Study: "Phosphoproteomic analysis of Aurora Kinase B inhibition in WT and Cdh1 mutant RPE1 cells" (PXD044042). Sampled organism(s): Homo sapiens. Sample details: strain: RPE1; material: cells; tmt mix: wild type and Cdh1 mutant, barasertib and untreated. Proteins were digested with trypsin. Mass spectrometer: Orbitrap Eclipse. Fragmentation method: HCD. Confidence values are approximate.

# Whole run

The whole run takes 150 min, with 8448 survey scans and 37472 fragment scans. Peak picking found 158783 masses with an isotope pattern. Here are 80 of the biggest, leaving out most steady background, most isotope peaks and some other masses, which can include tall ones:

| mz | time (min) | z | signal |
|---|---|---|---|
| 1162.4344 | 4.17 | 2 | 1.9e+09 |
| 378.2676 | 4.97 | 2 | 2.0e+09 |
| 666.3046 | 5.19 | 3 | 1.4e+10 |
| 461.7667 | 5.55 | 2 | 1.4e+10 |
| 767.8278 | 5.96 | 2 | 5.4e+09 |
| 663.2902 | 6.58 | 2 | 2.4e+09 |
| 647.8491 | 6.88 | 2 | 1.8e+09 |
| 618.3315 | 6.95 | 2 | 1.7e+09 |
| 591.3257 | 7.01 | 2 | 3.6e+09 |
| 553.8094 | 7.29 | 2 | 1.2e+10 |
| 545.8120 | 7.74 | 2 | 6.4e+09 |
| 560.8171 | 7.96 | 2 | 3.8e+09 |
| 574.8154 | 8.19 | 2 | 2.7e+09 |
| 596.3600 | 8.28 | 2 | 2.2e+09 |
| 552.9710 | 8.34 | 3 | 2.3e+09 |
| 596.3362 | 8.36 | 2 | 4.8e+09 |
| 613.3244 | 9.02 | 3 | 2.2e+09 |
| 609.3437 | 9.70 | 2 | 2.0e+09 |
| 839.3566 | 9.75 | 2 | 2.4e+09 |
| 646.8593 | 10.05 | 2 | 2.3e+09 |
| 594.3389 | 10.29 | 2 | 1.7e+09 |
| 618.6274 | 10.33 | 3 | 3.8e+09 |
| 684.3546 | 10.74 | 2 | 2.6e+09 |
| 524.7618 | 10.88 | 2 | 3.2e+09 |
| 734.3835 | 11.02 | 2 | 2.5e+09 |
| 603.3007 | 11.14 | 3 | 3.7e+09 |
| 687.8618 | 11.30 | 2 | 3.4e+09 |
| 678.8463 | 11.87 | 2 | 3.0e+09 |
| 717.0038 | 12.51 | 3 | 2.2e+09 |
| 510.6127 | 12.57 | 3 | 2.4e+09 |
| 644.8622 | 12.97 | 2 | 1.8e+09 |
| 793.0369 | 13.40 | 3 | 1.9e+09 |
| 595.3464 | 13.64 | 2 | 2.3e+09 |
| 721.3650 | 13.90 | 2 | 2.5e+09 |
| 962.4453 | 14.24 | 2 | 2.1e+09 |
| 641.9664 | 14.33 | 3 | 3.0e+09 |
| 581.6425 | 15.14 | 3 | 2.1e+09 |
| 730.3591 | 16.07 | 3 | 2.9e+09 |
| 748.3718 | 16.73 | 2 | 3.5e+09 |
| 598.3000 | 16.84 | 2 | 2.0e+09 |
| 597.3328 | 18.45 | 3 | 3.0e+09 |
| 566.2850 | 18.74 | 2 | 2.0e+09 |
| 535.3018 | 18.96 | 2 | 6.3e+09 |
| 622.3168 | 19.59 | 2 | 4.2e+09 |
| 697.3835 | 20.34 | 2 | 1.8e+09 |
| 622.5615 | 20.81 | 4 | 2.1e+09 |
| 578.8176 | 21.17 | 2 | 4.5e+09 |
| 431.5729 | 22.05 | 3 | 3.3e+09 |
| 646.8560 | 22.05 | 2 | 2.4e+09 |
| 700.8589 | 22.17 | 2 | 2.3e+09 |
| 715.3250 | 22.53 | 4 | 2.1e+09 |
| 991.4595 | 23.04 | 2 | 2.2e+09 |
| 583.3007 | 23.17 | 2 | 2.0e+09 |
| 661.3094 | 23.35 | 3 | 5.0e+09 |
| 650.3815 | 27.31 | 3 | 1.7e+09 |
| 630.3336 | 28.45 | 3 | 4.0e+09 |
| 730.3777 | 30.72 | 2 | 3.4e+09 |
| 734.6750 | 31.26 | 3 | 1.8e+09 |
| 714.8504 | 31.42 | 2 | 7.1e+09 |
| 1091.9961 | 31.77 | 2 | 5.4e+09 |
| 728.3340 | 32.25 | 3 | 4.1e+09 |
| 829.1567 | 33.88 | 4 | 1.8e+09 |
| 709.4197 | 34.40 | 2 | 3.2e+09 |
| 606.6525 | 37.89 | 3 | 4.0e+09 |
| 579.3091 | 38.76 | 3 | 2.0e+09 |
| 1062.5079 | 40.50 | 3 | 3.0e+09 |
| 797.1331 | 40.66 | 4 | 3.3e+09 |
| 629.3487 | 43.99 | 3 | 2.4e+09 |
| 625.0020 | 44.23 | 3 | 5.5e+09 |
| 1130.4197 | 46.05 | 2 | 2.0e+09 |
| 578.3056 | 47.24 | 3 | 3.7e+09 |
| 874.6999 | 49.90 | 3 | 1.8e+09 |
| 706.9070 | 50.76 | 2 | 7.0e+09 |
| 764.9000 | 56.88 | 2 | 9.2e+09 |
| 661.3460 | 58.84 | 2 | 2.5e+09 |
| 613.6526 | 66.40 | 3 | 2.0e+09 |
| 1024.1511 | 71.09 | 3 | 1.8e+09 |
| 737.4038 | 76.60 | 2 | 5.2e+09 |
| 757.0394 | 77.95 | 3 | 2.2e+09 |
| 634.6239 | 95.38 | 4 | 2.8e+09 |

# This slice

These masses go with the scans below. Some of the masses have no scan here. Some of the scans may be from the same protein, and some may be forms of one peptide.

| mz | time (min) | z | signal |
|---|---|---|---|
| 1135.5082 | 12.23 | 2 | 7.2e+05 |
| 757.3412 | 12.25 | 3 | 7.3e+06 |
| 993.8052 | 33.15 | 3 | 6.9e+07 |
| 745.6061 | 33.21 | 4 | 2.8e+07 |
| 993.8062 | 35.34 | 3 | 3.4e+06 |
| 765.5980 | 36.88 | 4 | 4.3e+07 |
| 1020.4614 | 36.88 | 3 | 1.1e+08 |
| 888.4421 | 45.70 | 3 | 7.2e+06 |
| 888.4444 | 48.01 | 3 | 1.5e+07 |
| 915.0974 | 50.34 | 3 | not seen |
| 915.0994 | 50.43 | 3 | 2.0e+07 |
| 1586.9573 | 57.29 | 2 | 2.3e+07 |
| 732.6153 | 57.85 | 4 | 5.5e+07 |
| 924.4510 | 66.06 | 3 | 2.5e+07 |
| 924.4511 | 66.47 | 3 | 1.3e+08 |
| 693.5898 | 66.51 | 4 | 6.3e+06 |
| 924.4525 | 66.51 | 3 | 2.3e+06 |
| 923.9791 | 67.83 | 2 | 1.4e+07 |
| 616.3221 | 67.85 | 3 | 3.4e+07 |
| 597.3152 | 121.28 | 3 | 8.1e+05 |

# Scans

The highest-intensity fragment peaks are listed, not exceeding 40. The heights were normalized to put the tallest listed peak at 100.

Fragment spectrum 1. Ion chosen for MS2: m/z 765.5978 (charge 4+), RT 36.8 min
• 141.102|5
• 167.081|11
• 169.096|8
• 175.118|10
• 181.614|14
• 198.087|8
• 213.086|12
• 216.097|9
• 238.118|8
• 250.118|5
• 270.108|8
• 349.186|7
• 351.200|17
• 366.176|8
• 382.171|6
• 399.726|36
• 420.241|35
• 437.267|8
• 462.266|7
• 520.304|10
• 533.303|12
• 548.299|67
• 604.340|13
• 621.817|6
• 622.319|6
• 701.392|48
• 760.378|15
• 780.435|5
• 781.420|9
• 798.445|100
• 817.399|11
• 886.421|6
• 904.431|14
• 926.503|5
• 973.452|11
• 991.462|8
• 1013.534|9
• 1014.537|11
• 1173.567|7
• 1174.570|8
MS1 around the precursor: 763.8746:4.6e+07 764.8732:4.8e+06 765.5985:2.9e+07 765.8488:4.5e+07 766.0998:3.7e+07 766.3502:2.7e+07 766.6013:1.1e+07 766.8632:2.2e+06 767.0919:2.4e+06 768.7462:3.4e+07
Putative peptide: (+304.21)-DQPDGSSLS(+79.97)PAQS(+79.97)PSQSQPPAASSLR - fair, 65%; else (+304.21)-DQPDGSSLS(+79.97)PAQSPS(+79.97)QSQPPAASSLR - speculative, 15%; else (+304.21)-DQPDGSSLSPAQS(+79.97)PS(+79.97)QSQPPAASSLR - speculative, 10%
Protein: Myosin phosphatase Rho-interacting protein (MPRIP, Q6WCQ1)
Peak labels, assuming the first:
  798.445 y8
  548.299 b2
  701.392 y7
  399.726 y8^2
  420.241 b1
  351.200 y7^2
  760.378 b4
  904.431 b6
  604.340 y6
  213.086 int PD
  533.303 y5
  817.399 b5
  1014.537 y10 M+1
  973.452 b7-18
  175.118 y1
  520.304 a2
  1013.534 y10
  216.097 int SQ
  781.420 y8-17
  991.462 b7
  270.108 int PDG
  1174.570 b9-98 M+1
  169.096 int PA
  198.087 int SQ-18
  1173.567 b9-98
  462.266 y4
  886.421 b6-18
  141.102 int PA-28
  780.435 y8-18
  926.503 y9

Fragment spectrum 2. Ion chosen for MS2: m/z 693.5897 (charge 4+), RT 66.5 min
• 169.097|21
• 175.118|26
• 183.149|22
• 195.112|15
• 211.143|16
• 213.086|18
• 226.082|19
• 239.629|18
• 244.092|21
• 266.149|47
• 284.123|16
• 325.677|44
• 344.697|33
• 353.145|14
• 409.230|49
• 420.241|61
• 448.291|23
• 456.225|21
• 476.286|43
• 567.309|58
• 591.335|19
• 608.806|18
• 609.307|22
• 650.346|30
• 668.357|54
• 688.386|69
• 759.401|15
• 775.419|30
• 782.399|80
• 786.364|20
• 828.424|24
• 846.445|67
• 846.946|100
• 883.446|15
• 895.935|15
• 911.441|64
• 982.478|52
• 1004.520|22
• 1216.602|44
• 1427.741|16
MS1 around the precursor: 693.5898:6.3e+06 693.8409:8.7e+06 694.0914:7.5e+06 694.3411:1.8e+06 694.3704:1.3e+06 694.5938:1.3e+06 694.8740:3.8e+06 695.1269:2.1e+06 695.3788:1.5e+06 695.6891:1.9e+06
Putative peptide: (+304.21)-DFTNEAPPAPLPDASASPLS(+79.97)PHR - firm, 99%
Protein: Myosin phosphatase Rho-interacting protein (MPRIP, Q6WCQ1)
Peak labels:
  782.399 b4
  688.386 y6-98
  911.441 b5
  420.241 b1
  567.309 b2
  668.357 b3
  982.478 b6
  409.230 y3
  266.149 int APP
  1216.602 y12-98
  476.286 int PPAPL
  344.697 y6-98^2
  650.346 b3-18
  775.419 y7-98
  175.118 y1
  183.149 int PL-28
  1004.520 y10-98
  609.307 y12-98^2 M+1
  169.097 int AP
  244.092 int NE
  786.364 y6
  591.335 y5-98
  226.082 int NE-18
  608.806 y12-98^2
  239.629 y4-98^2
  213.086 int PD
  284.123 int PDA
  211.143 int PL
  883.446 a5
  195.112 int PP

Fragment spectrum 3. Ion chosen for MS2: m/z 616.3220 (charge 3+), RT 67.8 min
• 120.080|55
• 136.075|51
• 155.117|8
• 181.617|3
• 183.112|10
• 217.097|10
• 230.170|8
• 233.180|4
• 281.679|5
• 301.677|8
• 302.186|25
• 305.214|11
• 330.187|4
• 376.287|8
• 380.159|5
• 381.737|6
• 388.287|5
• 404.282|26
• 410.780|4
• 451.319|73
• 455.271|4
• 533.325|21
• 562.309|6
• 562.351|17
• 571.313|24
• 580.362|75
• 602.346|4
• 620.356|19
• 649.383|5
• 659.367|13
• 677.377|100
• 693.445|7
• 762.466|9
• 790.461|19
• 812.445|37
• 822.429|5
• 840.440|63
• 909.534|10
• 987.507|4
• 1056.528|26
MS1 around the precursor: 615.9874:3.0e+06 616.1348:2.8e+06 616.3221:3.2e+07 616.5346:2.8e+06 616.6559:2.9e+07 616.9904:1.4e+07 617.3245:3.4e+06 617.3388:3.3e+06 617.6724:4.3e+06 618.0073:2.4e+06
Putative peptide: (+304.21)-VESGYFS(+79.97)LEK(+304.21) - firm, 99%
Protein: Myosin phosphatase Rho-interacting protein (MPRIP, Q6WCQ1)
Peak labels:
  677.377 b4
  580.362 y2
  451.319 y1
  840.440 b5
  120.080 immonium F
  136.075 immonium Y
  812.445 a5
  404.282 b1
  1056.528 b7-98
  533.325 b2
  620.356 b3
  562.351 y2-18
  659.367 b4-18
  305.214 cleaved tag
  909.534 y5-98
  762.466 y4-98
  376.287 a1
  693.445 y3
  381.737 y4-98^2
  822.429 b5-18
  649.383 a4
  281.679 y2-18^2
  455.271 y5-98^2
  602.346 b3-18
  987.507 b6

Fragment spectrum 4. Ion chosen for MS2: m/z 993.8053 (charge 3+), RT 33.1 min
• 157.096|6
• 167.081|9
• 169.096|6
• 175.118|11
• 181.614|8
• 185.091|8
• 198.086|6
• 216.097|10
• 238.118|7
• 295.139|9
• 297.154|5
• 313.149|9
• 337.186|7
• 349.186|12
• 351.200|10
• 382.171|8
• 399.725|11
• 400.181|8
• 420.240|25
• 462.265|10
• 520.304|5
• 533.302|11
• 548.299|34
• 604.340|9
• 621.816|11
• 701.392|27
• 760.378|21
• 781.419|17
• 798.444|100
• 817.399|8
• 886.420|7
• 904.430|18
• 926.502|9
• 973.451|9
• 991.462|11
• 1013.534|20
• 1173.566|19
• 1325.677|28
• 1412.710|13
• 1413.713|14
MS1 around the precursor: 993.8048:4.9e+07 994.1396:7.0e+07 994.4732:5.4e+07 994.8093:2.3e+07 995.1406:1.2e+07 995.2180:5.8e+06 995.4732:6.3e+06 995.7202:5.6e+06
Putative peptide: (+304.21)-DQPDGSSLS(+79.97)PAQSPSQSQPPAASSLR - good, 95%
Protein: Myosin phosphatase Rho-interacting protein (MPRIP, Q6WCQ1)
Peak labels:
  798.444 y8
  548.299 b2
  1325.677 y13
  701.392 y7
  420.240 b1
  760.378 b4
  1013.534 y10
  1173.566 b9-98
  904.430 b6
  781.419 y8-17
  1413.713 y14 M+1
  1412.710 y14
  991.462 b7
  399.725 y8^2
  175.118 y1
  533.302 y5
  351.200 y7^2
  216.097 int QS
  462.265 y4
  973.451 b7-18
  295.139 int QSP-18
  926.502 y9
  313.149 int QSP
  604.340 y6
  167.081 int SP-18
  817.399 b5
  400.181 int QSPS
  185.091 int SP
  337.186 int PPAA
  886.420 b6-18
  157.096 int SP-28
  198.086 int QS-18
  169.096 int PA
  520.304 a2
  297.154 int PAQ

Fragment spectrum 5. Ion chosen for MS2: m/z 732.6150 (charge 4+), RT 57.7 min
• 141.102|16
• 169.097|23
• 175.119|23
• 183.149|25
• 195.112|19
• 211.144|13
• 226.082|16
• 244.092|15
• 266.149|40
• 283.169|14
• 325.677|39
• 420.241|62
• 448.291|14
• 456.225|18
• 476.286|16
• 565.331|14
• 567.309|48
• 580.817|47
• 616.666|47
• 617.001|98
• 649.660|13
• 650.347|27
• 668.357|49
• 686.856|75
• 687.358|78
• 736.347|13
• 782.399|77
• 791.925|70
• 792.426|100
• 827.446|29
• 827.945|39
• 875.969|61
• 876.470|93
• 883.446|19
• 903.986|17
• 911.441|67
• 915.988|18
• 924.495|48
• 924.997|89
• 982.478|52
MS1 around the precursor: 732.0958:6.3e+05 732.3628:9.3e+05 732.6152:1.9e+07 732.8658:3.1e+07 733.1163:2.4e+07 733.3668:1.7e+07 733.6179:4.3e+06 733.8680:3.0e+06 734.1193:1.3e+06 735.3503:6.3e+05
Putative peptide: (+304.21)-DFTNEAPPAPLPDASAS(+79.97)PLSPHRR - tentative, 50%; else (+304.21)-DFTNEAPPAPLPDASASPLS(+79.97)PHRR - speculative, 30%; else (+304.21)-DFTNEAPPAPLPDAS(+79.97)ASPLSPHRR - speculative, 20%
Protein: Myosin phosphatase Rho-interacting protein (MPRIP, Q6WCQ1)
Peak labels, assuming the first:
  792.426 y15-98^2 M+1
  876.470 y17-98^2 M+1
  924.997 y18-98^2 M+1
  687.358 y13-98^2 M+1
  782.399 b4
  686.856 y13-98^2
  791.925 y15-98^2
  911.441 b5
  420.241 b1
  875.969 y17-98^2
  982.478 b6
  668.357 b3
  567.309 b2
  924.495 y18-98^2
  580.817 y11-98^2
  266.149 int APP
  827.945 y16-98^2 M+1
  827.446 y16-98^2
  650.347 b3-18
  183.149 int PL-28
  169.097 int AP
  175.119 y1
  195.112 int PP
  883.446 a5
  476.286 int PPAPL
  226.082 int NE-18
  141.102 int AP-28
  244.092 int NE
  283.169 y4^2
  565.331 y4
  211.144 int PL

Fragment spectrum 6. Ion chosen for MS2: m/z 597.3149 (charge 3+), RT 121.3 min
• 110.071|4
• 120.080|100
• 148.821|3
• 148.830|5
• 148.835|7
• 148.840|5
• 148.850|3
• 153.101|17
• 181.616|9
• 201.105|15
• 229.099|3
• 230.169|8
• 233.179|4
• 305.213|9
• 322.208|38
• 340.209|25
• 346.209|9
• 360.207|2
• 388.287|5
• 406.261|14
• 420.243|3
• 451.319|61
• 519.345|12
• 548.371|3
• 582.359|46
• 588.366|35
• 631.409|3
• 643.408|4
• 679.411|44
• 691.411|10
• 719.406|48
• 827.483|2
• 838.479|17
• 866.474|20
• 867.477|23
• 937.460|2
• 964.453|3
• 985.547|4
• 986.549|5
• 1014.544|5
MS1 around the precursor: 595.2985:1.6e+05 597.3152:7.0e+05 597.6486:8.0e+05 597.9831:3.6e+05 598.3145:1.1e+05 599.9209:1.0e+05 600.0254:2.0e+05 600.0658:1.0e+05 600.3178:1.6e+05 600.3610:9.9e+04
Putative peptide: (+304.21)-TLS(+79.97)MFFPMK(+304.21) - firm, 99%
Protein: Arf-GAP with Rho-GAP domain, ANK repeat and PH domain-containing protein 3 (ARAP3, Q8WWN8)
Peak labels:
  120.080 immonium F
  451.319 y1
  719.406 b4-98
  582.359 y2
  679.411 y3
  588.366 b3-98
  340.209 y3^2
  867.477 b5-98 M+1
  866.474 b5-98
  201.105 int PM-28
  406.261 b1
  519.345 b2
  305.213 cleaved tag
  229.099 int PM
  964.453 b5

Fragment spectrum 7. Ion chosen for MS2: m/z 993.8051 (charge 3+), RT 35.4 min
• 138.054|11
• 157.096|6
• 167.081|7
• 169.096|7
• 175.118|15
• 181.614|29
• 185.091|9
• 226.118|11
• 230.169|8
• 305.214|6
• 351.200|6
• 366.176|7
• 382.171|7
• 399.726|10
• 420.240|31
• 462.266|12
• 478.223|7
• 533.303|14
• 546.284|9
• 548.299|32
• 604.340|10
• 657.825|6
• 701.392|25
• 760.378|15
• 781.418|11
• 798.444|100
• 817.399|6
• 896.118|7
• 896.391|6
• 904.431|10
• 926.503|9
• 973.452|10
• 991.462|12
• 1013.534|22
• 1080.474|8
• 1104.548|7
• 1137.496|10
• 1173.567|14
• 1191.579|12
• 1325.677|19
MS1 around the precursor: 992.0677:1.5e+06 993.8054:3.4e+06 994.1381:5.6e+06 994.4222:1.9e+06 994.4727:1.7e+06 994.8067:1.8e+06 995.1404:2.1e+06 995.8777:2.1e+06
The same precursor as scan 4, but 2 min later. A modification may sit on another residue here, which would move the fragments between the two sites. Recurring here: scan 4's y6, y7, y7^2, y8, y8^2, y9, y10 and y13.
Putative peptide: (+304.21)-DQPDGSSLSPAQS(+79.97)PSQSQPPAASSLR - good, 95%
Protein: Myosin phosphatase Rho-interacting protein (MPRIP, Q6WCQ1)
Peak labels:
  798.444 y8
  548.299 b2
  420.240 b1
  701.392 y7
  1013.534 y10
  1325.677 y13
  175.118 y1
  760.378 b4
  533.303 y5
  1173.567 b9-18
  462.266 y4
  1191.579 b9
  991.462 b7
  781.418 y8-17
  226.118 int QP
  904.431 b6
  973.452 b7-18
  604.340 y6
  399.726 y8^2
  926.503 y9
  185.091 int SP
  169.096 int PA
  1104.548 b8
  167.081 int SP-18
  305.214 cleaved tag
  157.096 int SP-28
  817.399 b5
  351.200 y7^2

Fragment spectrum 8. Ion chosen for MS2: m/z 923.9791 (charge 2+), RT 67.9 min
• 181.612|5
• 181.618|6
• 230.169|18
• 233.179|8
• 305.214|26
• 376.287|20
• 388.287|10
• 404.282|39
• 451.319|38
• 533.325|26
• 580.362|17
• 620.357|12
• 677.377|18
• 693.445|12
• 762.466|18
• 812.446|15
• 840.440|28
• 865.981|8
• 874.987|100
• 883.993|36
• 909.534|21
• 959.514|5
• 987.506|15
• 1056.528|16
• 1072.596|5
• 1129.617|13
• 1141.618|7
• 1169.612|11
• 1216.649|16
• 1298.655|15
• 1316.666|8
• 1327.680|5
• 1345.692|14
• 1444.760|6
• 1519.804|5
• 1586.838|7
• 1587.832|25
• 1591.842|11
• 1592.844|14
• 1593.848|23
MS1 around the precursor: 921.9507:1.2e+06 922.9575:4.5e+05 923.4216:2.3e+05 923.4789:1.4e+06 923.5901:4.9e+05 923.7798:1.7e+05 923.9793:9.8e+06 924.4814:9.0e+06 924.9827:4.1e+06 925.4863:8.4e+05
Same neutral mass as scan 3, in a different charge state and at about the same time. Shared peaks include scan 3's b2, b3, b4, b5, b6, y1, y2 and y3.
Putative peptide: (+304.21)-VESGYFS(+79.97)LEK(+304.21) - firm, 99%
Protein: Myosin phosphatase Rho-interacting protein (MPRIP, Q6WCQ1)
Peak labels:
  874.987 precursor-98^2
  404.282 b1
  451.319 y1
  840.440 b5
  305.214 cleaved tag
  533.325 b2
  909.534 y5-98
  376.287 a1
  677.377 b4
  762.466 y4-98
  580.362 y2
  1056.528 b7-98
  1216.649 y8-98
  987.506 b6
  812.446 a5
  1298.655 b9-98
  1345.692 y9-98
  1129.617 y7-98
  693.445 y3
  620.357 b3
  1169.612 b8-98
  1072.596 y6-98
  959.514 a6

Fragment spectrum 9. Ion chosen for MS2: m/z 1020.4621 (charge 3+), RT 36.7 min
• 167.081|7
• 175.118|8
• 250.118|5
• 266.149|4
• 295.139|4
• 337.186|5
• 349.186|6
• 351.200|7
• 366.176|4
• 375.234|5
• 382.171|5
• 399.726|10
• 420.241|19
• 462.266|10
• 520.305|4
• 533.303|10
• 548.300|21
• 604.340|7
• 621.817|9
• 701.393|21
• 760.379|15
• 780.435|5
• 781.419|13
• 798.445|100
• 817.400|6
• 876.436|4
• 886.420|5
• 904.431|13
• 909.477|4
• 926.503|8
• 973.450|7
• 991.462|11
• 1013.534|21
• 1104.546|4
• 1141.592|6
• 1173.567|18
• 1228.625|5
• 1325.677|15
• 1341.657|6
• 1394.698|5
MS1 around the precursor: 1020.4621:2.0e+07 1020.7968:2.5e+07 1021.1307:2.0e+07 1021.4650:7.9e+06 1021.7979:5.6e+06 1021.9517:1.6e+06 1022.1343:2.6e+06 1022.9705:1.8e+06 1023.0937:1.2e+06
Against scan 4, this peptide measures about 79.97 Da heavier. Shared peaks include scan 4's y6, y7, y7^2, y8, y8^2, y9, y10 and y13.
Putative peptide: (+304.21)-DQPDGSSLS(+79.97)PAQS(+79.97)PSQSQPPAASSLR - firm, 99%
Protein: Myosin phosphatase Rho-interacting protein (MPRIP, Q6WCQ1)
Peak labels:
  798.445 y8
  548.300 b2
  701.393 y7
  1013.534 y10
  420.241 b1
  1173.567 b9-98
  760.379 b4
  1325.677 y13
  904.431 b6
  781.419 y8-17
  991.462 b7
  533.303 y5
  399.726 y8^2
  462.266 y4
  926.503 y9
  175.118 y1
  604.340 y6
  351.200 y7^2
  973.450 b7-18
  817.400 b5
  1141.592 y11
  1341.657 b11-98
  780.435 y8-18
  1228.625 y12
  886.420 b6-18
  1394.698 y14-98
  337.186 int PPAA
  375.234 y3
  1104.546 b8
  876.436 a6
  520.305 a2
  909.477 y9-17
  266.149 int PPA

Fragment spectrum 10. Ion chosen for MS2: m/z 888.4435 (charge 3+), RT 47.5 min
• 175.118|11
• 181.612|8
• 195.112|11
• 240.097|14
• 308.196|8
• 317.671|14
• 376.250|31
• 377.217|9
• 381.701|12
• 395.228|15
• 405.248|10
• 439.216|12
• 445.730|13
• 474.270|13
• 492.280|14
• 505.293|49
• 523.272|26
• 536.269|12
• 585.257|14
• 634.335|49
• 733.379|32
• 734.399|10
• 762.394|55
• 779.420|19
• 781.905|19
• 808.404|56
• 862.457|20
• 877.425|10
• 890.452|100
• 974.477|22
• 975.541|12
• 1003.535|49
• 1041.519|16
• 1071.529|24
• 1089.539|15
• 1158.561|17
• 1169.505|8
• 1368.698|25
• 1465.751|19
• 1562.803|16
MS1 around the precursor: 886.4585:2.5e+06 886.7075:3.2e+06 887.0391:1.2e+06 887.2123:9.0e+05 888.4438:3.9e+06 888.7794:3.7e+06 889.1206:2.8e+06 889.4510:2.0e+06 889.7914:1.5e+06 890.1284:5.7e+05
Putative peptide: (+304.21)-AEEQQLPPPLSPPS(+79.97)PSTPNHR - firm, 98%
Protein: Myosin phosphatase Rho-interacting protein (MPRIP, Q6WCQ1)
Peak labels:
  890.452 b5
  808.404 y7
  762.394 b4
  1003.535 b6
  634.335 b3
  505.293 b2
  733.379 y14-98^2
  376.250 b1
  523.272 y4
  1368.698 y13-98
  1071.529 y10-98
  974.477 y9-98
  862.457 a5
  1465.751 y14-98
  781.905 y15-98^2
  1158.561 y11-98
  1562.803 y15-98
  395.228 int PPLS
  585.257 y10^2
  492.280 int PPPLS
  975.541 a6
  536.269 y10-98^2
  439.216 y8-98^2
  195.112 int PP
  175.118 y1
  877.425 y8-98
  734.399 a4
  405.248 int LPPP
  308.196 int LPP
  1169.505 y10

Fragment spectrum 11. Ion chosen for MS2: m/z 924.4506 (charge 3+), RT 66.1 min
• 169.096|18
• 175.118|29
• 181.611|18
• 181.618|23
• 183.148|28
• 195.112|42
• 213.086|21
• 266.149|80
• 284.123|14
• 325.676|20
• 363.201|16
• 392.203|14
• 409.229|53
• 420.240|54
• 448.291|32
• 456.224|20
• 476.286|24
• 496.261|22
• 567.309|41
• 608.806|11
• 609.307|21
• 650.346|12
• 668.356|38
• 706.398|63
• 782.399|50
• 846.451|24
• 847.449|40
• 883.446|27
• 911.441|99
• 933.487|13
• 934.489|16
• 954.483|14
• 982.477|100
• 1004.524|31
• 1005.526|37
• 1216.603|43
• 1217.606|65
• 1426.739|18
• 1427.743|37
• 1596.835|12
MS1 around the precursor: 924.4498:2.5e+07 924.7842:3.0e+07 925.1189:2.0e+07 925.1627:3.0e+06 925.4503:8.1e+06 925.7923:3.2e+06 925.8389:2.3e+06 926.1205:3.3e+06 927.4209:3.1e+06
The same neutral mass as scan 2, in a different charge state and at about the same time. A modification may sit on another residue here, which would move the fragments between the two sites. The peaks in common include scan 2's b1, b2, b3, b4, b5, b6, y1 and y3.
Putative peptide: (+304.21)-DFTNEAPPAPLPDASAS(+79.97)PLSPHR - good, 95%
Protein: Myosin phosphatase Rho-interacting protein (MPRIP, Q6WCQ1)
Peak labels:
  982.477 b6
  911.441 b5
  266.149 int APP
  706.398 y6
  420.240 b1
  409.229 y3
  782.399 b4
  1216.603 y12-98
  195.112 int PP
  567.309 b2
  668.356 b3
  1005.526 y10-98 M+1
  1004.524 y10-98
  175.118 y1
  883.446 a5
  846.451 y8-98
  476.286 int PPAPL
  496.261 y4
  213.086 int PD
  169.096 int AP
  1426.739 y14-98
  363.201 int PPAP
  934.489 y9-98 M+1
  284.123 int PDA
  392.203 y3-17
  954.483 a6
  933.487 y9-98
  650.346 b3-18
  608.806 y12-98^2

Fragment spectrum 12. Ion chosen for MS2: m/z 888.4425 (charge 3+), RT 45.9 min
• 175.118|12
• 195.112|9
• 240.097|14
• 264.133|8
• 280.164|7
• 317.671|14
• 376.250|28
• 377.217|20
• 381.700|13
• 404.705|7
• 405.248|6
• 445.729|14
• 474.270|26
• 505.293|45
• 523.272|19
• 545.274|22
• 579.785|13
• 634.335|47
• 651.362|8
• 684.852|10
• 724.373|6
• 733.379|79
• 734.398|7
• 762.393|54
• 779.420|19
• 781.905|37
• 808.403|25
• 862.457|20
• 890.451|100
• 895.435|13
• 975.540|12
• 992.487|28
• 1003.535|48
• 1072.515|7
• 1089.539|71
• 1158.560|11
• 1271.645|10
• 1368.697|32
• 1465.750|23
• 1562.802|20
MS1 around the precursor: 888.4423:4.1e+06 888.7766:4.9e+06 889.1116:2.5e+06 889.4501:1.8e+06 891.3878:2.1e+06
Same precursor as scan 10, but 2 min earlier. A modification may sit on another residue here, which would move the fragments between the two sites. Shared peaks include scan 10's b2, b3, b4, b5, b6, y1, y4 and y7.
Putative peptide: (+304.21)-AEEQQLPPPLS(+79.97)PPSPSTPNHR - firm, 99%
Protein: Myosin phosphatase Rho-interacting protein (MPRIP, Q6WCQ1)
Peak labels:
  890.451 b5
  733.379 y14-98^2
  1089.539 y10
  762.393 b4
  1003.535 b6
  634.335 b3
  505.293 b2
  781.905 y15-98^2
  1368.697 y13-98
  376.250 b1
  992.487 y9
  808.403 y7
  1465.750 y14-98
  545.274 y10^2
  1562.802 y15-98
  862.457 a5
  523.272 y4
  895.435 y8
  579.785 y11-98^2
  975.540 a6
  175.118 y1
  1158.560 y11-98
  1271.645 y12-98
  684.852 y13-98^2
  195.112 int PP
  734.398 a4
  1072.515 y10-17
  404.705 y7^2
  405.248 int LPPP

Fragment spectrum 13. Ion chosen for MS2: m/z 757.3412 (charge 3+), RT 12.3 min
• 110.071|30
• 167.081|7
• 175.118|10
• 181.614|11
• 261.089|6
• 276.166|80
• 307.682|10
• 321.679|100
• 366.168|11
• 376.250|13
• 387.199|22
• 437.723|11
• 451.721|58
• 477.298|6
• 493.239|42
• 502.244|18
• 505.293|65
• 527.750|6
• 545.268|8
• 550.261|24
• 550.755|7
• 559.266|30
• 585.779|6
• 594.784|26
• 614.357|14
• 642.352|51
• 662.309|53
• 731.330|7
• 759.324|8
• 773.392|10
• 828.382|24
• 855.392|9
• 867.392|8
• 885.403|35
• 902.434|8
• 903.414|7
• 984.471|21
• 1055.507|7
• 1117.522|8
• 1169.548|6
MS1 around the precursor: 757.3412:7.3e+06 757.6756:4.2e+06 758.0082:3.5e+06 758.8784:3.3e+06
Putative peptide: (+304.21)-AEHMETNAVGPS(+79.97)PSSDTR - firm, 98%
Protein: Myosin phosphatase Rho-interacting protein (MPRIP, Q6WCQ1)
Peak labels:
  321.679 b3^2
  276.166 y2
  505.293 b2
  451.721 b5^2
  662.309 y6
  642.352 b3
  493.239 b6-18^2
  885.403 y9-98
  110.071 immonium H
  559.266 b7^2
  594.784 b8^2
  550.261 b7-18^2
  828.382 y8-98
  387.199 b4^2
  984.471 y10-98
  502.244 b6^2
  614.357 a3
  376.250 b1
  366.168 y7-98^2
  773.392 b4
  175.118 y1
  902.434 b5
  1117.522 b7
  731.330 y7-98
  1055.507 y11-98
  550.755 b7-17^2
  585.779 b8-18^2
  477.298 a2
  261.089 int ME
  1169.548 y12-98

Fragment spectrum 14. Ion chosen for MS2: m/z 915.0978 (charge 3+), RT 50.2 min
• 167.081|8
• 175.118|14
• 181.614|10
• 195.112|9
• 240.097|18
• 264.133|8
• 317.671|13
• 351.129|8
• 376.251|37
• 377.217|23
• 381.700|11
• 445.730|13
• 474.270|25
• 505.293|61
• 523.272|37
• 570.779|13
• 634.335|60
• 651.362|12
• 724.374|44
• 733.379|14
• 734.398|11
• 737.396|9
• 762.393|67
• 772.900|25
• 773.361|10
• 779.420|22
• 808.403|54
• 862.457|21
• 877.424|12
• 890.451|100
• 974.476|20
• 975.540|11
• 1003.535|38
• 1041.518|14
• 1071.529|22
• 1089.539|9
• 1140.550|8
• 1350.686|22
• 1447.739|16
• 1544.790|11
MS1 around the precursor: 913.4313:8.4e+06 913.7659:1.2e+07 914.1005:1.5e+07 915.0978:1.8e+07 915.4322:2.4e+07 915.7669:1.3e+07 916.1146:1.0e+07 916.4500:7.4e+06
Against scan 10, this peptide measures about 79.96 Da heavier. Shared peaks include scan 10's b2, b3, b4, b5, b6, y1, y4 and y7.
Putative peptide: (+304.21)-AEEQQLPPPLS(+79.97)PPS(+79.97)PSTPNHR - firm, 98%
Protein: Myosin phosphatase Rho-interacting protein (MPRIP, Q6WCQ1)
Peak labels:
  890.451 b5
  762.393 b4
  505.293 b2
  634.335 b3
  808.403 y7
  1003.535 b6
  523.272 y4
  376.251 b1
  1071.529 y10-98
  862.457 a5
  974.476 y9-98
  175.118 y1
  877.424 y8-98
  975.540 a6
  734.398 a4
  773.361 y14-98^2
  195.112 int PP

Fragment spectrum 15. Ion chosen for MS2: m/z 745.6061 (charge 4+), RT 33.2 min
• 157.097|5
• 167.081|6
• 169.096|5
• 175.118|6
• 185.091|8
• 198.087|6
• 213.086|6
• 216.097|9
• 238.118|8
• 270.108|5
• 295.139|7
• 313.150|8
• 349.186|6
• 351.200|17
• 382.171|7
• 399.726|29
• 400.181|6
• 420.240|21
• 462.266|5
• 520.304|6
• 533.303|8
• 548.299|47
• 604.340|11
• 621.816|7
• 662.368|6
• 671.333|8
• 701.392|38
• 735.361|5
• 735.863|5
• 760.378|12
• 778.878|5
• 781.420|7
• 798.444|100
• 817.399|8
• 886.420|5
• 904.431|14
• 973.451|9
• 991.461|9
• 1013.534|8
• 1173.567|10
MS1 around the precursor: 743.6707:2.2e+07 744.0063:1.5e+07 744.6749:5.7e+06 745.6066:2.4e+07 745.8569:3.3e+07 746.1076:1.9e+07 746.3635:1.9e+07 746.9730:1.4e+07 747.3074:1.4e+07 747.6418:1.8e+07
Same neutral mass as scan 4, at another charge and at about the same time. The peaks in common include that scan's y4, y5, y6, y7, y7^2, y8, y8^2 and y10.
Putative peptide: (+304.21)-DQPDGSSLS(+79.97)PAQSPSQSQPPAASSLR - good, 95%
Protein: Myosin phosphatase Rho-interacting protein (MPRIP, Q6WCQ1)
Peak labels:
  798.444 y8
  548.299 b2
  701.392 y7
  399.726 y8^2
  420.240 b1
  351.200 y7^2
  904.431 b6
  760.378 b4
  604.340 y6
  1173.567 b9-98
  973.451 b7-18
  216.097 int QS
  991.461 b7
  533.303 y5
  313.150 int QSP
  1013.534 y10
  817.399 b5
  185.091 int SP
  781.420 y8-17
  295.139 int QSP-18
  213.086 int PD
  198.087 int QS-18
  175.118 y1
  520.304 a2
  400.181 int QSPS
  167.081 int SP-18
  157.097 int SP-28
  169.096 int PA
  886.420 b6-18
  270.108 int PDG
  462.266 y4

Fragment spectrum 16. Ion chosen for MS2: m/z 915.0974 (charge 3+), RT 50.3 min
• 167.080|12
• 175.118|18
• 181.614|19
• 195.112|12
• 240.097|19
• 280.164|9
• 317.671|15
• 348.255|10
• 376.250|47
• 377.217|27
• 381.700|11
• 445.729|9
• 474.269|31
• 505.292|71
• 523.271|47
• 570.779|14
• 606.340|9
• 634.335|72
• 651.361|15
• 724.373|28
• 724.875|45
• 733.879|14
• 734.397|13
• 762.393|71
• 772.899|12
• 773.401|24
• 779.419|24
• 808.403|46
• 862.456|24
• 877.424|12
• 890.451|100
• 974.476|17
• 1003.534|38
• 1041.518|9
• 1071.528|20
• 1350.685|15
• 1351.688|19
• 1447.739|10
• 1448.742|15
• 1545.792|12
The same precursor as scan 14 and at about the same time. The peaks in common include scan 14's b2, b3, b4, b5, b6, y1, y4 and y7.
Putative peptide: (+304.21)-AEEQQLPPPLS(+79.97)PPS(+79.97)PSTPNHR - firm, 98%
Protein: Myosin phosphatase Rho-interacting protein (MPRIP, Q6WCQ1)
Peak labels:
  890.451 b5
  634.335 b3
  762.393 b4
  505.292 b2
  376.250 b1
  523.271 y4
  808.403 y7
  1003.534 b6
  862.456 a5
  1071.528 y10-98
  175.118 y1
  974.476 y9-98
  734.397 a4
  195.112 int PP
  877.424 y8-98
  348.255 a1
  606.340 a3

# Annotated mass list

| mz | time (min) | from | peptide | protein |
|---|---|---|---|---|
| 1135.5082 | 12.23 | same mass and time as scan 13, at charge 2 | (+304.21)-AEHMETNAVGPS(+79.97)PSSDTR | MPRIP |
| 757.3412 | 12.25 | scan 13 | (+304.21)-AEHMETNAVGPS(+79.97)PSSDTR | MPRIP |
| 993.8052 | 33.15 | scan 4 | (+304.21)-DQPDGSSLS(+79.97)PAQSPSQSQPPAASSLR | MPRIP |
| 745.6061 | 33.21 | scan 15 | (+304.21)-DQPDGSSLS(+79.97)PAQSPSQSQPPAASSLR | MPRIP |
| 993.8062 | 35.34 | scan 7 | (+304.21)-DQPDGSSLSPAQS(+79.97)PSQSQPPAASSLR | MPRIP |
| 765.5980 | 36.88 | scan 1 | (+304.21)-DQPDGSSLS(+79.97)PAQS(+79.97)PSQSQPPAASSLR (site uncertain) | MPRIP |
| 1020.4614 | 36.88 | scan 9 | (+304.21)-DQPDGSSLS(+79.97)PAQS(+79.97)PSQSQPPAASSLR | MPRIP |
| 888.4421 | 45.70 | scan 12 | (+304.21)-AEEQQLPPPLS(+79.97)PPSPSTPNHR | MPRIP |
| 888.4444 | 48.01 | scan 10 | (+304.21)-AEEQQLPPPLSPPS(+79.97)PSTPNHR | MPRIP |
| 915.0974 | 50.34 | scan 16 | (+304.21)-AEEQQLPPPLS(+79.97)PPS(+79.97)PSTPNHR | MPRIP |
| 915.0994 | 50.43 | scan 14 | (+304.21)-AEEQQLPPPLS(+79.97)PPS(+79.97)PSTPNHR | MPRIP |
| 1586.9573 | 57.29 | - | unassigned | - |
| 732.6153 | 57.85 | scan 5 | (+304.21)-DFTNEAPPAPLPDASAS(+79.97)PLSPHRR (site uncertain) | MPRIP |
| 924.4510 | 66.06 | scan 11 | (+304.21)-DFTNEAPPAPLPDASAS(+79.97)PLSPHR | MPRIP |
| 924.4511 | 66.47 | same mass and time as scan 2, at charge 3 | (+304.21)-DFTNEAPPAPLPDASASPLS(+79.97)PHR | MPRIP |
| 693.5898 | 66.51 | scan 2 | (+304.21)-DFTNEAPPAPLPDASASPLS(+79.97)PHR | MPRIP |
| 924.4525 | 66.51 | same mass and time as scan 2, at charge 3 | (+304.21)-DFTNEAPPAPLPDASASPLS(+79.97)PHR | MPRIP |
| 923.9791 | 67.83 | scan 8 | (+304.21)-VESGYFS(+79.97)LEK(+304.21) | MPRIP |
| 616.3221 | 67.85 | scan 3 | (+304.21)-VESGYFS(+79.97)LEK(+304.21) | MPRIP |
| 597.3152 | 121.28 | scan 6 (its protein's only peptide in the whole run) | (+304.21)-TLS(+79.97)MFFPMK(+304.21) | ARAP3 (rests on one peptide) |

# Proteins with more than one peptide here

- Scans 1, 2, 3, 4, 5, 7, 8, 9, 10, 11, 12, 13, 14, 15 and 16: 6 peptides of Myosin phosphatase Rho-interacting protein (MPRIP, Q6WCQ1). These scans cover residues 212-237, 263-272, 279-299, 315-332 and 346-369 of its 1025 residues.